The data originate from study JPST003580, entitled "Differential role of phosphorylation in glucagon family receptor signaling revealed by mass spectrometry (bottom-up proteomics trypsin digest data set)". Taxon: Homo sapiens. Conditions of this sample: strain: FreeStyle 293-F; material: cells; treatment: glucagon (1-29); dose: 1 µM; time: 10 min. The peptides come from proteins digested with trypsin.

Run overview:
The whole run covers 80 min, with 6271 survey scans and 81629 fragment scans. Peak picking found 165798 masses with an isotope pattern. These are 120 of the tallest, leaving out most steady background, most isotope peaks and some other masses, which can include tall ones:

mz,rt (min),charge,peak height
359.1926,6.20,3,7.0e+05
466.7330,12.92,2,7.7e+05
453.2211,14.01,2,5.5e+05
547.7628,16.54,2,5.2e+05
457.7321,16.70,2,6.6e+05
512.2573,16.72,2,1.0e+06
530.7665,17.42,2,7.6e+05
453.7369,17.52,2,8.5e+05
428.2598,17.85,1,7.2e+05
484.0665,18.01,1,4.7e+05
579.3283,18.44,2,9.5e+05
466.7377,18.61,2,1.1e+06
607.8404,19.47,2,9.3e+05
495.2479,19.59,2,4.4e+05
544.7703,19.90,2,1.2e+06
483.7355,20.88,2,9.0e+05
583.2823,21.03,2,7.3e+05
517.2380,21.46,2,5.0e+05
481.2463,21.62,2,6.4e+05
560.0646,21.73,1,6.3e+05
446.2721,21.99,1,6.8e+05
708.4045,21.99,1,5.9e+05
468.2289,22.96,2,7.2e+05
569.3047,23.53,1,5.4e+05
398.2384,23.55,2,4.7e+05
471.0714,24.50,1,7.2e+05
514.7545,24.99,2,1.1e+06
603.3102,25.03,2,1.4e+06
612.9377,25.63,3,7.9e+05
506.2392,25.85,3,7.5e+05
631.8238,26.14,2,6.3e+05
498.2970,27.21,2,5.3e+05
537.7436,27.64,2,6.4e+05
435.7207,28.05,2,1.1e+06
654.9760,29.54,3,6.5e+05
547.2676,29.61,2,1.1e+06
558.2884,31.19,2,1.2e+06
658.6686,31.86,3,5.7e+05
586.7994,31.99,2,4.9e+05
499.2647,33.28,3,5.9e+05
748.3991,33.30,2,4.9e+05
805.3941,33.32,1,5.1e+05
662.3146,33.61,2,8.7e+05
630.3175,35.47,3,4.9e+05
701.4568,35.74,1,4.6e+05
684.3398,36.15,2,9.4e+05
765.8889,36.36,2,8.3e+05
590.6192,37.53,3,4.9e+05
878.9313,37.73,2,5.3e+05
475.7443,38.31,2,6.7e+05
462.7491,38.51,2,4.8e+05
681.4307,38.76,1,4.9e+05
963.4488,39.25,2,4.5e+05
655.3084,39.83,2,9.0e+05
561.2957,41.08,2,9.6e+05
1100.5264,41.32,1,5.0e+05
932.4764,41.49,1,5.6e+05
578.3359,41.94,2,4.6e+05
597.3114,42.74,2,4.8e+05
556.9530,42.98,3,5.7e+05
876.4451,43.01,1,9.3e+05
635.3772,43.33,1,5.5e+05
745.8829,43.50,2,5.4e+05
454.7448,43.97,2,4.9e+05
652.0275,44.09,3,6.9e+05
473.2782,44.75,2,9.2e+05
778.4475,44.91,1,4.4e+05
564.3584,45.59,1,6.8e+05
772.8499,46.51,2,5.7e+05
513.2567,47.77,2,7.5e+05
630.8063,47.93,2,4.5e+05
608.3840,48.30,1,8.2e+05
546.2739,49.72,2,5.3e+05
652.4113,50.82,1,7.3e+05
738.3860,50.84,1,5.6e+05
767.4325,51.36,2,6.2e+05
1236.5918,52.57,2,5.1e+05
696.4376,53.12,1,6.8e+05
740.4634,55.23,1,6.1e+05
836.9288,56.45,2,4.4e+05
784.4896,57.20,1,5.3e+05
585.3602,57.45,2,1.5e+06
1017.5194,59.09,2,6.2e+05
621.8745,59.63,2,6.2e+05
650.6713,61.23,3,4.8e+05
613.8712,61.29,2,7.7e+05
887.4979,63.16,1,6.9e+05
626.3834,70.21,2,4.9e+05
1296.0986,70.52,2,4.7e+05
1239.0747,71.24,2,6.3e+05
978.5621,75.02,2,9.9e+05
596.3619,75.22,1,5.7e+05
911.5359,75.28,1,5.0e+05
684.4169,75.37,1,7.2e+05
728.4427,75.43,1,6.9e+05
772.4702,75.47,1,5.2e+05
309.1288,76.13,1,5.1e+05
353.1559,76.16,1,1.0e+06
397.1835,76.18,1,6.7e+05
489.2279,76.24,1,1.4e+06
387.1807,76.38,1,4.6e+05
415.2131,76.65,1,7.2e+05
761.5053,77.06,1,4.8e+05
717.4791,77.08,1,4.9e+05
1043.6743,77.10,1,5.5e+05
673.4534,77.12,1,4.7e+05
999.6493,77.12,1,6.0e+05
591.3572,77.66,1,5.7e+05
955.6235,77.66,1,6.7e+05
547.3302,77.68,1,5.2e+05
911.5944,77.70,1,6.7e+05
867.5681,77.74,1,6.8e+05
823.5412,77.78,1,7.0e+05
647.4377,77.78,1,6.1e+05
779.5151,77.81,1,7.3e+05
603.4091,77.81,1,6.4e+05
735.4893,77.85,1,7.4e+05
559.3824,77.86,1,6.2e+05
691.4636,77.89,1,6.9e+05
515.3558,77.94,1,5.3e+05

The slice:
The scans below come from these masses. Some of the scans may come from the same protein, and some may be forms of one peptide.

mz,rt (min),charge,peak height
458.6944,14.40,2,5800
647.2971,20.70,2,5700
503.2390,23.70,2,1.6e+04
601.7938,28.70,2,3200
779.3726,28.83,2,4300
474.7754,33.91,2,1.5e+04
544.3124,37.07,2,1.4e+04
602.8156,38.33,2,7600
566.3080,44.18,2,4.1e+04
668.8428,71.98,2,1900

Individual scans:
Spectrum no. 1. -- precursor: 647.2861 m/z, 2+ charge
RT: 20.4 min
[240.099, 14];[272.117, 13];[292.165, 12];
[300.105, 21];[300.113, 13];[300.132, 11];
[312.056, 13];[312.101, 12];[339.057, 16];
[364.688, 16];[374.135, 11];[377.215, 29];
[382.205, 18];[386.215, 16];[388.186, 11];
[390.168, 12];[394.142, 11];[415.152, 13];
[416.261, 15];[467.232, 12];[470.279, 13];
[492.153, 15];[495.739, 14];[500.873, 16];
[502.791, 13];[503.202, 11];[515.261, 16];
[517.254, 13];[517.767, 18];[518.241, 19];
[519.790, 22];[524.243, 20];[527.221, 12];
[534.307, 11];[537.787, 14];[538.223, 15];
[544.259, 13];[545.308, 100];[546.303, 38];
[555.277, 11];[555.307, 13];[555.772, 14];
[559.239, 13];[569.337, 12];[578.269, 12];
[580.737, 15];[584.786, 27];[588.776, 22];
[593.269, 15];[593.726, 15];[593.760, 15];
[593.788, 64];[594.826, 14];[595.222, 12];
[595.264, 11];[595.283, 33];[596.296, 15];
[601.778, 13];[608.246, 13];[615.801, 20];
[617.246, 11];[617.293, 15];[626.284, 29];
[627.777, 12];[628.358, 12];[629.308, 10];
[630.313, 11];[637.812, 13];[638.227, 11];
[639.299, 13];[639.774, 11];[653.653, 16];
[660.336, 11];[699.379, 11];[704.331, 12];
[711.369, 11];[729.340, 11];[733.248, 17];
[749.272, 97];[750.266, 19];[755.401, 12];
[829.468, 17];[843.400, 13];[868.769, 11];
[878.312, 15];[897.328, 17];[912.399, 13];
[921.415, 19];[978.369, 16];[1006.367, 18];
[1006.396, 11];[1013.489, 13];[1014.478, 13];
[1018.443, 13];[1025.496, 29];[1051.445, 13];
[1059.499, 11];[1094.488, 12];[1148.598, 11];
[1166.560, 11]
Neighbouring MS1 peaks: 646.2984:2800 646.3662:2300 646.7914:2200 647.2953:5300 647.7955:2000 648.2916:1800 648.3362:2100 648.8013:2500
Leading candidate: C(cam)RE(cam)MDEQIR
Reliability: toss-up
Competing matches: (cam)-C(cam)REMDEQIR - long shot
Localization is not certain.
Protein: Isoform 2 of Tropomyosin alpha-3 chain (TPM3, P06753-2) (or a close relative), if the peptide is right
Peak labels (first sequence):
b_2-NH3: 300.11
y_3: 416.26
b_3: 503.20
y_4: 545.31
y_5: 660.34
b_5: 749.27
b_6: 878.31
b_7: 1006.37

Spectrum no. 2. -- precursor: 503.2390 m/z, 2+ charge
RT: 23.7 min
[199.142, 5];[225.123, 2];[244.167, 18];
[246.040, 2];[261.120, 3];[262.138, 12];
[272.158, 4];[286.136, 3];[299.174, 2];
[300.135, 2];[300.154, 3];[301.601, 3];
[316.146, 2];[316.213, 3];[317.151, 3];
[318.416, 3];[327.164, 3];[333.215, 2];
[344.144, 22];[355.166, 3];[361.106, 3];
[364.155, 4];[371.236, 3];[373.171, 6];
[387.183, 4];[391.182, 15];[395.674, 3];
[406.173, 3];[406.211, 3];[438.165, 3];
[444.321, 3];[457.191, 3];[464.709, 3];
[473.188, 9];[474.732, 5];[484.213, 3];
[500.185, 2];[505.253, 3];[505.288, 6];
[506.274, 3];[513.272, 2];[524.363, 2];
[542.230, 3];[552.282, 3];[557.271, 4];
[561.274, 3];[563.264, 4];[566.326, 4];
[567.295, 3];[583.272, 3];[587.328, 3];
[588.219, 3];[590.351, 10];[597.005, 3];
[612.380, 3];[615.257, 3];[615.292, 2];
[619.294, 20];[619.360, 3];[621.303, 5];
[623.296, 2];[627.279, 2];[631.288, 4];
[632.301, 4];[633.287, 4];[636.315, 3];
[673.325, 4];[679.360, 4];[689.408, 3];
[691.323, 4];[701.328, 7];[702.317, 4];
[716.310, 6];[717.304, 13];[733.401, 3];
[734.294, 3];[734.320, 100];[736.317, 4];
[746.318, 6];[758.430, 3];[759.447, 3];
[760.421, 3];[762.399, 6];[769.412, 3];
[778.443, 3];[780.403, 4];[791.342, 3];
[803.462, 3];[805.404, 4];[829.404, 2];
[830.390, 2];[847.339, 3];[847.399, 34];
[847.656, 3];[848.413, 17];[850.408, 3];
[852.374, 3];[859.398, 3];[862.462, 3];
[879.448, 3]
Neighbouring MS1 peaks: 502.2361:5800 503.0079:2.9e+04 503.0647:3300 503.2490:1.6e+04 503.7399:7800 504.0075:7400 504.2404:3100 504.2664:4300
Leading candidate: (cam)-TIDDLEDK
Reliability: very likely
Protein: Isoform 2 of Tropomyosin alpha-3 chain (TPM3, P06753-2)
Peak labels:
a_2: 244.17
y_2: 262.14
b_2: 272.16
internal IDD: 344.14
y_3-H2O: 373.17
b_3: 387.18
y_3: 391.18
internal DDLE: 473.19
b_4-H2O: 484.21
b_5: 615.29
y_5: 619.29
y_6-H2O: 716.31
y_6-NH3: 717.30
y_6: 734.32
y_7-H2O: 829.40
y_7-NH3: 830.39
y_7: 847.40

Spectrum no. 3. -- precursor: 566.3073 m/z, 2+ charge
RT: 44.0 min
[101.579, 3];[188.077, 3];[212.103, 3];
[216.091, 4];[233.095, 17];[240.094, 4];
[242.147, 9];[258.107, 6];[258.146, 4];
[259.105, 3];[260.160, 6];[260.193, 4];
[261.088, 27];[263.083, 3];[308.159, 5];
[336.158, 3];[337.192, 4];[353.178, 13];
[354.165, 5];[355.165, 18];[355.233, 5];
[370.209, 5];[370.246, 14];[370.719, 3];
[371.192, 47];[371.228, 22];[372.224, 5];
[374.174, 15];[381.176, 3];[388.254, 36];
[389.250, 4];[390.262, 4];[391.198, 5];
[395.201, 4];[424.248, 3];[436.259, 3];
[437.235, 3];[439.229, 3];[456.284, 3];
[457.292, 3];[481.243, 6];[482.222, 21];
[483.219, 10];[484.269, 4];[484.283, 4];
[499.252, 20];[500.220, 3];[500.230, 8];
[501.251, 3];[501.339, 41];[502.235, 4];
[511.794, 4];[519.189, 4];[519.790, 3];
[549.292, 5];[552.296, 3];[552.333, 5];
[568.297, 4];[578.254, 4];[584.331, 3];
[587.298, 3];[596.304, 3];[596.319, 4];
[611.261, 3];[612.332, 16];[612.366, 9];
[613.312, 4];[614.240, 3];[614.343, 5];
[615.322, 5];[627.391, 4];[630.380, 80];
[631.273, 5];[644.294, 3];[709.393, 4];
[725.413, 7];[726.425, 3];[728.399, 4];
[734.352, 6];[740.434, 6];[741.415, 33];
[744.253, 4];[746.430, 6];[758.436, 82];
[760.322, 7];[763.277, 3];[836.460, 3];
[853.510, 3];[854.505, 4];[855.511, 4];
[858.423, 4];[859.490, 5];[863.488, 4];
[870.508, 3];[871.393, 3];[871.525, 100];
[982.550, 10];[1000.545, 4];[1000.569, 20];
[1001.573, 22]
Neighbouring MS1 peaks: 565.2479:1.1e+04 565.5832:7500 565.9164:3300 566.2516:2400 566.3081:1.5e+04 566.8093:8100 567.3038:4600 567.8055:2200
Leading candidate: MELQEIQLK
Reliability: toss-up
Competing matches: MEIQEIQLK - toss-up
Mass alone cannot separate the I and L versions.
Protein: Isoform 2 of Tropomyosin alpha-3 chain (TPM3, P06753-2) (or a close relative)
Peak labels (first sequence):
a_2: 233.10
internal LQ: 242.15
internal QE: 258.11
y_2: 260.19
b_2: 261.09
internal ELQ-H2O: 353.18
internal IQL: 355.23
y_3-H2O: 370.25
y_6-H2O++: 370.72
internal ELQ: 371.19
y_3-NH3: 371.23
b_3: 374.17
y_3: 388.25
y_7++: 436.26
internal QEIQ: 499.25
internal ELQE: 500.23
y_4: 501.34
b_4: 502.24
y_5-H2O: 612.37
b_5-NH3: 614.24
y_5: 630.38
b_5: 631.27
y_6-H2O: 740.43
y_6-NH3: 741.42
y_6: 758.44
y_7-H2O: 853.51
y_7-NH3: 854.51
y_7-NH3 iso1: 855.51
y_7: 871.53
y_8-H2O: 982.55
y_8: 1000.57
y_8 iso1: 1001.57

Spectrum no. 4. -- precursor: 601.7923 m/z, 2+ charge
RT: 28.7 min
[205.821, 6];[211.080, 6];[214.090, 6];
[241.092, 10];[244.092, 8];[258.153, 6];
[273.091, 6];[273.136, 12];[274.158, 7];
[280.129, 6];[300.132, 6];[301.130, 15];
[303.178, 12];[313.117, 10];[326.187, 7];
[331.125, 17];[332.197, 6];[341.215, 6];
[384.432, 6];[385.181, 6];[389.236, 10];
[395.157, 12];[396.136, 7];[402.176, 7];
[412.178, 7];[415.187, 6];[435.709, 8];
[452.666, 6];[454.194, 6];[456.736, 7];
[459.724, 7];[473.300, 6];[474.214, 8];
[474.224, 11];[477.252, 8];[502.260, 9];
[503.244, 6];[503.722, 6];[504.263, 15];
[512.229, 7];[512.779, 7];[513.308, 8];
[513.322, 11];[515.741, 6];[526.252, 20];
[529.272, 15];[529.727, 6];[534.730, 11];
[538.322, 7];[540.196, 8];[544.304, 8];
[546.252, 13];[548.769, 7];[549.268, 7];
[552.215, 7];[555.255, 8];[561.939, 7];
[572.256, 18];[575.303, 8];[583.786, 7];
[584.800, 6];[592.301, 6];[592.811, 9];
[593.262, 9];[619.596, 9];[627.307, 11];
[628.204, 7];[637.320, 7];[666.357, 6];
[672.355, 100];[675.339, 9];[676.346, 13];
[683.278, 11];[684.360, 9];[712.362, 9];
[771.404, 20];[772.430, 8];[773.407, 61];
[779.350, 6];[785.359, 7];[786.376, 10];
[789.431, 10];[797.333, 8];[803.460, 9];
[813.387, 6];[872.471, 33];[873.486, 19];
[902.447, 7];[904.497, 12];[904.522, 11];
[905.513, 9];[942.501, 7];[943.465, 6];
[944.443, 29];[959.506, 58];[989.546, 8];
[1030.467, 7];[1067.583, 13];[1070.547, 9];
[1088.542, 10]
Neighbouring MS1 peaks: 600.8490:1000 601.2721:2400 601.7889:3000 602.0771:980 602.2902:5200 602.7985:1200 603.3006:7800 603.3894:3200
Leading candidate: NESVTPADLEK
Reliability: very likely
Protein: Insulin-like growth factor 2 mRNA-binding protein 1 (IGF2BP1, Q9NZI8)
Peak labels:
b_2: 244.09
b_3-H2O: 313.12
b_3: 331.13
y_3: 389.24
b_4-H2O: 412.18
y_4: 504.26
internal PADLE: 526.25
y_5: 575.30
y_6: 672.36
y_7: 773.41
b_8-NH3: 797.33
y_8: 872.47
y_9: 959.51
y_10-H2O: 1070.55
y_10: 1088.54

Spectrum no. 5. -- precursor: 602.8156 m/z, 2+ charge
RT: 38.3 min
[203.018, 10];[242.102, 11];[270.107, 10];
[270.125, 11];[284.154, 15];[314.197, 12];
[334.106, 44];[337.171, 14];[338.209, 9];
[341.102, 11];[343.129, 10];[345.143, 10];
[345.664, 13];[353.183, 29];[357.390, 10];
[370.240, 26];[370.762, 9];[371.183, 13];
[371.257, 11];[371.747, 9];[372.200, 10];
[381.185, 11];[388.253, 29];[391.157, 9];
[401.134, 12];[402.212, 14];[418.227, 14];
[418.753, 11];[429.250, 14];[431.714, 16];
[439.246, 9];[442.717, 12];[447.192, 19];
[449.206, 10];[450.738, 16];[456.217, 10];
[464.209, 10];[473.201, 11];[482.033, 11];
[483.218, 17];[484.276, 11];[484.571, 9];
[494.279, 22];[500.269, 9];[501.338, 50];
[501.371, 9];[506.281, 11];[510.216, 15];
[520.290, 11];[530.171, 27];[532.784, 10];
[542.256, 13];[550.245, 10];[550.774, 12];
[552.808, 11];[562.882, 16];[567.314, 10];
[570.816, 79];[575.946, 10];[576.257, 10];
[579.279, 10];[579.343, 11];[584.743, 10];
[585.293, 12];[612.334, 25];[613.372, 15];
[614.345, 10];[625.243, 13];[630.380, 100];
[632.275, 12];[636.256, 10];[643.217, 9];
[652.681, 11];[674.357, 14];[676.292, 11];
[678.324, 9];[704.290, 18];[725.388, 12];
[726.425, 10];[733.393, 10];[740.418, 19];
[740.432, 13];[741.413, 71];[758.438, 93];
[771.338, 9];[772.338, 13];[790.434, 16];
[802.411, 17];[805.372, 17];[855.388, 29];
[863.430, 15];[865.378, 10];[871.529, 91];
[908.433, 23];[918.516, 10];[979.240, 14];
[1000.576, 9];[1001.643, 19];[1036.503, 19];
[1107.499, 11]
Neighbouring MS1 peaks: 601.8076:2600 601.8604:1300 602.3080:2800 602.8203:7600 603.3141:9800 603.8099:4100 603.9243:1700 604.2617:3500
Leading candidate: (cam)-M(ox)ELQEIQLK
Reliability: long shot
Competing matches: (cam)-M(ox)EIQEIQLK - long shot
Mass alone cannot separate the I and L versions.
Protein: Isoform 2 of Tropomyosin alpha-3 chain (TPM3, P06753-2) (or a close relative), if the peptide is right
Peak labels (first sequence):
b_2-CH4SO: 270.11
b_2: 334.11
y_3: 388.25
b_3: 447.19
internal LQEI: 484.28
y_4: 501.34
precursor-CH4SO++: 570.82
y_5: 630.38
a_5: 676.29
b_5: 704.29
y_6-H2O: 740.43
y_6-NH3: 741.41
y_6: 758.44
y_7: 871.53

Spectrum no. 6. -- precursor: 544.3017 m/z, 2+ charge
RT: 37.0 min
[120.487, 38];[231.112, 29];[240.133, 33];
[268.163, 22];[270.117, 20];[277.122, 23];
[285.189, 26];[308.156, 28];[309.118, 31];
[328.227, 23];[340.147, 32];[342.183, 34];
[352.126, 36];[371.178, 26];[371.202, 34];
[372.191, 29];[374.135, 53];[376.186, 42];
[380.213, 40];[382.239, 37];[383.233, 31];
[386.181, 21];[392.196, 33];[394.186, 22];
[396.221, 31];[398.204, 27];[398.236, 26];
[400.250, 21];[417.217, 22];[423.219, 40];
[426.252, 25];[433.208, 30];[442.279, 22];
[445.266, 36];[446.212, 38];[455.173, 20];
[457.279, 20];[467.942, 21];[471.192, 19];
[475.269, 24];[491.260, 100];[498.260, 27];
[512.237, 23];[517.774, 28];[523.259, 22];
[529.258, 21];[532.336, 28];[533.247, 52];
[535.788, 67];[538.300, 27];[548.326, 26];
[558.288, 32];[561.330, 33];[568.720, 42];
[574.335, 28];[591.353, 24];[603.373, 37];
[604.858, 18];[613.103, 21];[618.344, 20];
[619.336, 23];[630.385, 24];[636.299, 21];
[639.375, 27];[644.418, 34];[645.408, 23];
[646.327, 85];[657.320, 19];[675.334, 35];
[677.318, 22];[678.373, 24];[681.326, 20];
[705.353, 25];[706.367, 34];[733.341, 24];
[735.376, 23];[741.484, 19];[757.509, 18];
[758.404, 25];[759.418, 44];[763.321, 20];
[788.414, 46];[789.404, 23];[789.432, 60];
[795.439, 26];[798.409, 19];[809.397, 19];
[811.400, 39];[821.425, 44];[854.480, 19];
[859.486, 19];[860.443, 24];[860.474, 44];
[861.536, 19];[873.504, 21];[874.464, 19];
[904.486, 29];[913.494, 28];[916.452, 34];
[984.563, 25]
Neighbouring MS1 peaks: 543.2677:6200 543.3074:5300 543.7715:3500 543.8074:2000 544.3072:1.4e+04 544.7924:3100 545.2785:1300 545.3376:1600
Leading candidate: not identified

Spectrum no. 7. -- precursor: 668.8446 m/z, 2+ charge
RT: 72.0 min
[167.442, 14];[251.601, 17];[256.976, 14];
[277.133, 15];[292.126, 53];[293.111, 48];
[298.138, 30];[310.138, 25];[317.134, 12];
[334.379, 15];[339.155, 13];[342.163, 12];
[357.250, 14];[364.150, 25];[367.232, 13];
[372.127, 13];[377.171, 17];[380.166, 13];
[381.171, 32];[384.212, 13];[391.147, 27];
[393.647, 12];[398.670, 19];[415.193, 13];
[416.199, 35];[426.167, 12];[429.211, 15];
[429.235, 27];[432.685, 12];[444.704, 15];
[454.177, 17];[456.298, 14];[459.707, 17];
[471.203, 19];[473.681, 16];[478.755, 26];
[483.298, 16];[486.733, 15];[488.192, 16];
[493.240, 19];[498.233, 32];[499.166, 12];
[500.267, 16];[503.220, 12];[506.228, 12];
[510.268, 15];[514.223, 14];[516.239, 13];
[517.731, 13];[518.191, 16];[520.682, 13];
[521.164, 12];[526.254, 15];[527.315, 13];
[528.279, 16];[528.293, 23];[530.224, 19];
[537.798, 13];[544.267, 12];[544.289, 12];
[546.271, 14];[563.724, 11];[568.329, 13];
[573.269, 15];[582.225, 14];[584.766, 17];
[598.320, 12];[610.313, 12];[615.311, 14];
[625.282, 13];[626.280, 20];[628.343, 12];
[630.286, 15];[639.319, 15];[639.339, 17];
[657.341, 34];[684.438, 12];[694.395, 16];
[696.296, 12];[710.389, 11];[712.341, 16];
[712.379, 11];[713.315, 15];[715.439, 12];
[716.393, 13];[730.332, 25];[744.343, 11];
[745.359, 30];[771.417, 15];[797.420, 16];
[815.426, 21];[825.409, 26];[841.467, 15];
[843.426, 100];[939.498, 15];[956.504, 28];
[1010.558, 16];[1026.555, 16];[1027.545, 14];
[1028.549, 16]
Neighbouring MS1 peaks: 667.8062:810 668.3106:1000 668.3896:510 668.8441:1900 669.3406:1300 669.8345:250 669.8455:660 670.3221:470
Leading candidate: WEVLDSLLAQY
Reliability: near certain
Protein: Insulin-like growth factor 2 mRNA-binding protein 1 (IGF2BP1, Q9NZI8)
Peak labels:
y_2-H2O: 292.13
y_2-NH3: 293.11
y_2: 310.14
y_3-NH3: 364.15
y_3: 381.17
b_3: 415.19
internal LDSL: 429.24
b_4-H2O: 510.27
b_4: 528.28
b_6-H2O: 712.34
b_6: 730.33
a_7: 815.43
b_7-H2O: 825.41
b_7: 843.43
b_8: 956.50
b_9: 1027.55
b_9 iso1: 1028.55

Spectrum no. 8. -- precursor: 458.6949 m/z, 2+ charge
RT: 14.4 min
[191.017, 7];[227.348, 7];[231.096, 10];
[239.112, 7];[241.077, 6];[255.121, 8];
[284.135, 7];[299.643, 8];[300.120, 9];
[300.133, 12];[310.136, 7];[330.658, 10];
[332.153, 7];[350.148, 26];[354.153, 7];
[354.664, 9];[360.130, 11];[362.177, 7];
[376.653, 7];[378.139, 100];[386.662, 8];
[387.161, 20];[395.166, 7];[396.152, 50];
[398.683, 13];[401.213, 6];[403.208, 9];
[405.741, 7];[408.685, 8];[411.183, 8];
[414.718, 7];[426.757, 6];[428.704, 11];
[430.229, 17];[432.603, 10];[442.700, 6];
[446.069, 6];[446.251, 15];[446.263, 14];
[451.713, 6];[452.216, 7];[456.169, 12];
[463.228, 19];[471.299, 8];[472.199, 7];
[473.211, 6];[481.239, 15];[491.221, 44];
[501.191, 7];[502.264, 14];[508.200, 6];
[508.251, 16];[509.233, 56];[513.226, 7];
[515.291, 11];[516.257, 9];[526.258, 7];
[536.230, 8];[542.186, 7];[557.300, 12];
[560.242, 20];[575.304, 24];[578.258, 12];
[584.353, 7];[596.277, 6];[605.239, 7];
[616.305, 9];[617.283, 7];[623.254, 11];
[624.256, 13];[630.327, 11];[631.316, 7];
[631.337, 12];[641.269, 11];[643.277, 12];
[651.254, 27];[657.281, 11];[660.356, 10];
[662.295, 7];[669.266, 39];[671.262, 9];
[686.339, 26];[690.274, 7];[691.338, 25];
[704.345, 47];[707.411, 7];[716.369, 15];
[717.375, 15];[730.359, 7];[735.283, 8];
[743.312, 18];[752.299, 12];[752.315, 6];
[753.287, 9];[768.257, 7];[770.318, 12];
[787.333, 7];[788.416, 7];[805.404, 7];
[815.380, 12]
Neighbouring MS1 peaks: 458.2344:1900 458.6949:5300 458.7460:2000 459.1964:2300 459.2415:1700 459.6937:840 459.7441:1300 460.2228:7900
Leading candidate: EEHLC(cam)TQ
Reliability: very likely
Protein: Isoform 2 of Tropomyosin alpha-3 chain (TPM3, P06753-2)
Peak labels:
a_2: 231.10
b_2-H2O: 241.08
b_4++: 255.12
b_6-H2O++: 376.65
b_3-H2O: 378.14
b_3: 396.15
internal HLC(cam): 411.18
a_4: 481.24
b_4-H2O: 491.22
b_4: 509.23
y_5-NH3: 641.27
b_5-H2O: 651.25
b_5: 669.27
b_6-H2O: 752.30
b_6: 770.32
y_6: 787.33

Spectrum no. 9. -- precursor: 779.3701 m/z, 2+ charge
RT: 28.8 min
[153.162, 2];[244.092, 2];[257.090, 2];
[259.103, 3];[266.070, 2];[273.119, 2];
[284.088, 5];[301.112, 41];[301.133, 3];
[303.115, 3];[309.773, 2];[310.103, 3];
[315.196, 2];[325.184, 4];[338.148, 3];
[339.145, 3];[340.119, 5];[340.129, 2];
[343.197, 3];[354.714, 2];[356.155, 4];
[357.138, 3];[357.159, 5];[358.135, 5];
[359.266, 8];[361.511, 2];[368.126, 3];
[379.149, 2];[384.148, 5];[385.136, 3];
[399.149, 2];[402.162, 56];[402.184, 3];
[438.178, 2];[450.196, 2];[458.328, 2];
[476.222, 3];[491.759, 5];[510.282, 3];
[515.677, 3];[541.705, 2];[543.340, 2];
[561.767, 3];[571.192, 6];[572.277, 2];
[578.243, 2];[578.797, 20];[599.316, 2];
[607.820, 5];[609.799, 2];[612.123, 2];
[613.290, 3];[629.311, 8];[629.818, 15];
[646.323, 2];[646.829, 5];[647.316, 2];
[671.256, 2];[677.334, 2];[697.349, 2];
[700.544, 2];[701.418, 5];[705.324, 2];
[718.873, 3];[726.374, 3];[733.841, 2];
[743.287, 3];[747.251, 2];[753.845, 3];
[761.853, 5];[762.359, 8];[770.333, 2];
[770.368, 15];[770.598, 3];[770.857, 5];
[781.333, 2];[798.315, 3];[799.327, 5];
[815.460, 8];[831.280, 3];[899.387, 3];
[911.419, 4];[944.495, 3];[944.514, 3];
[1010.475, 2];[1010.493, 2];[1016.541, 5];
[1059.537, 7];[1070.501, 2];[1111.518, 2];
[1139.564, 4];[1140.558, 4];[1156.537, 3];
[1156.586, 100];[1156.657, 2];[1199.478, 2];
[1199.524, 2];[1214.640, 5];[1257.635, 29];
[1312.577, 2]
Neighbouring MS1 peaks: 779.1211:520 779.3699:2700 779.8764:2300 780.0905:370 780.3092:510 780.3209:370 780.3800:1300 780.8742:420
Leading candidate: (cam)-DQTPDENDQVIVK
Reliability: likely
Protein: Insulin-like growth factor 2 mRNA-binding protein 1 (IGF2BP1, Q9NZI8), if the peptide is right
Peak labels:
internal EN: 244.09
a_2: 273.12
b_2-NH3: 284.09
b_2: 301.11
internal NDQ: 358.14
y_3: 359.27
b_3-H2O: 384.15
b_3-NH3: 385.14
b_3: 402.16
y_4: 458.33
y_10++: 578.80
y_11++: 629.31
y_6: 701.42
b_6: 743.29
precursor-H2O++: 770.37
precursor-NH3++: 770.86
y_7: 815.46
y_8: 944.51
y_9: 1059.54
y_10-NH3: 1139.56
y_10-NH3 iso1: 1140.56
y_10: 1156.59
b_10: 1199.48
y_11: 1257.64
b_11: 1312.58

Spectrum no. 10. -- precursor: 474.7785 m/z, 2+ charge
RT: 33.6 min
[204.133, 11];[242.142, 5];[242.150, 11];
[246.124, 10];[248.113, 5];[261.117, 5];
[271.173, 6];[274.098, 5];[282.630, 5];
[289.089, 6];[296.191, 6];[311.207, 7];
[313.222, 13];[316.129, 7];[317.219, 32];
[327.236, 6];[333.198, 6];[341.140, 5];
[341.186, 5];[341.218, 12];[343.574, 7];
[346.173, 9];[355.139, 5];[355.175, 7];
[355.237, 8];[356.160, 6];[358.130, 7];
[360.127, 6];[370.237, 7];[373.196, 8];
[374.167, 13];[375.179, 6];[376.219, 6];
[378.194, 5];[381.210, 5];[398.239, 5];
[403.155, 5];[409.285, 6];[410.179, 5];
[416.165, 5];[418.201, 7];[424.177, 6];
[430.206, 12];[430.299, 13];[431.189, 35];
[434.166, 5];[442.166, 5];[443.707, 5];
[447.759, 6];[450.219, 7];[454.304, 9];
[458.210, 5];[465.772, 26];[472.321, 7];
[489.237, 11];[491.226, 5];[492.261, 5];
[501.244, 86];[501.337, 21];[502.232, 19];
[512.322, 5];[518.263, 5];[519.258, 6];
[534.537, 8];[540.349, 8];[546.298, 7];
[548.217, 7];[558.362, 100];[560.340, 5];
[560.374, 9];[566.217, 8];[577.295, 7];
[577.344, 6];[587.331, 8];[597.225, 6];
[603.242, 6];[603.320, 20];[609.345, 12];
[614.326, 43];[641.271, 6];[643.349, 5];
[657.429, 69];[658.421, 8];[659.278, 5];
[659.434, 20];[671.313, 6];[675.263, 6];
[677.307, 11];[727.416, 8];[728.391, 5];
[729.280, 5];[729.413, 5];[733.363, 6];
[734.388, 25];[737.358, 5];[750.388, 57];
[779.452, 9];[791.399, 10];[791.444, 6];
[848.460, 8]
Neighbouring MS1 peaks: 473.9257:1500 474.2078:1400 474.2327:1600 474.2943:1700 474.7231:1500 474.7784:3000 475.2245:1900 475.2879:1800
Leading candidate: QYVGAIIGK
Reliability: near certain
Protein: Insulin-like growth factor 2 mRNA-binding protein 1 (IGF2BP1, Q9NZI8)
Peak labels:
y_2: 204.13
internal GAI: 242.15
y_6-NH3++: 271.17
y_3: 317.22
internal VGAI: 341.22
b_3-NH3: 374.17
b_4-H2O: 430.21
y_4: 430.30
b_4-NH3: 431.19
precursor-H2O++: 465.77
b_5-H2O: 501.24
y_5: 501.34
b_5-NH3: 502.23
b_5: 519.26
y_6: 558.36
b_6-H2O: 614.33
y_7: 657.43
b_7-H2O: 727.42
b_7-NH3: 728.39

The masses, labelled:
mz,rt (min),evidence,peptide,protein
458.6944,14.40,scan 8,EEHLC(cam)TQ,TPM3
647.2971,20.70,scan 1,C(cam)RE(cam)MDEQIR (only a guess),"TPM3 (or a close relative), if the peptide is right"
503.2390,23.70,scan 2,(cam)-TIDDLEDK,TPM3
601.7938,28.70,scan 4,NESVTPADLEK,IGF2BP1
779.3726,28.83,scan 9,(cam)-DQTPDENDQVIVK (uncertain),"IGF2BP1, if the peptide is right"
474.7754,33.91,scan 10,QYVGAIIGK,IGF2BP1
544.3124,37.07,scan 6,unlabelled,-
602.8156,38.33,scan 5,(cam)-M(ox)ELQEIQLK (only a guess),"TPM3 (or a close relative), if the peptide is right"
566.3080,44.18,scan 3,MELQEIQLK (I or L uncertain),TPM3 (or a close relative)
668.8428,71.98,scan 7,WEVLDSLLAQY,IGF2BP1

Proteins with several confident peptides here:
- Scans 2, 3 and 8: 3 peptides of Isoform 2 of Tropomyosin alpha-3 chain (TPM3, P06753-2). These scans cover residues 105-113, 216-223 and 229-235 of its 248 residues. 1 of the peptides could also come from a close relative. Scans 1 and 5 may belong here too.
- Scans 4, 7 and 10: 3 peptides of Insulin-like growth factor 2 mRNA-binding protein 1 (IGF2BP1, Q9NZI8). These scans cover residues 10-20, 94-104 and 205-213 of its 577 residues. Scan 9 may belong here too.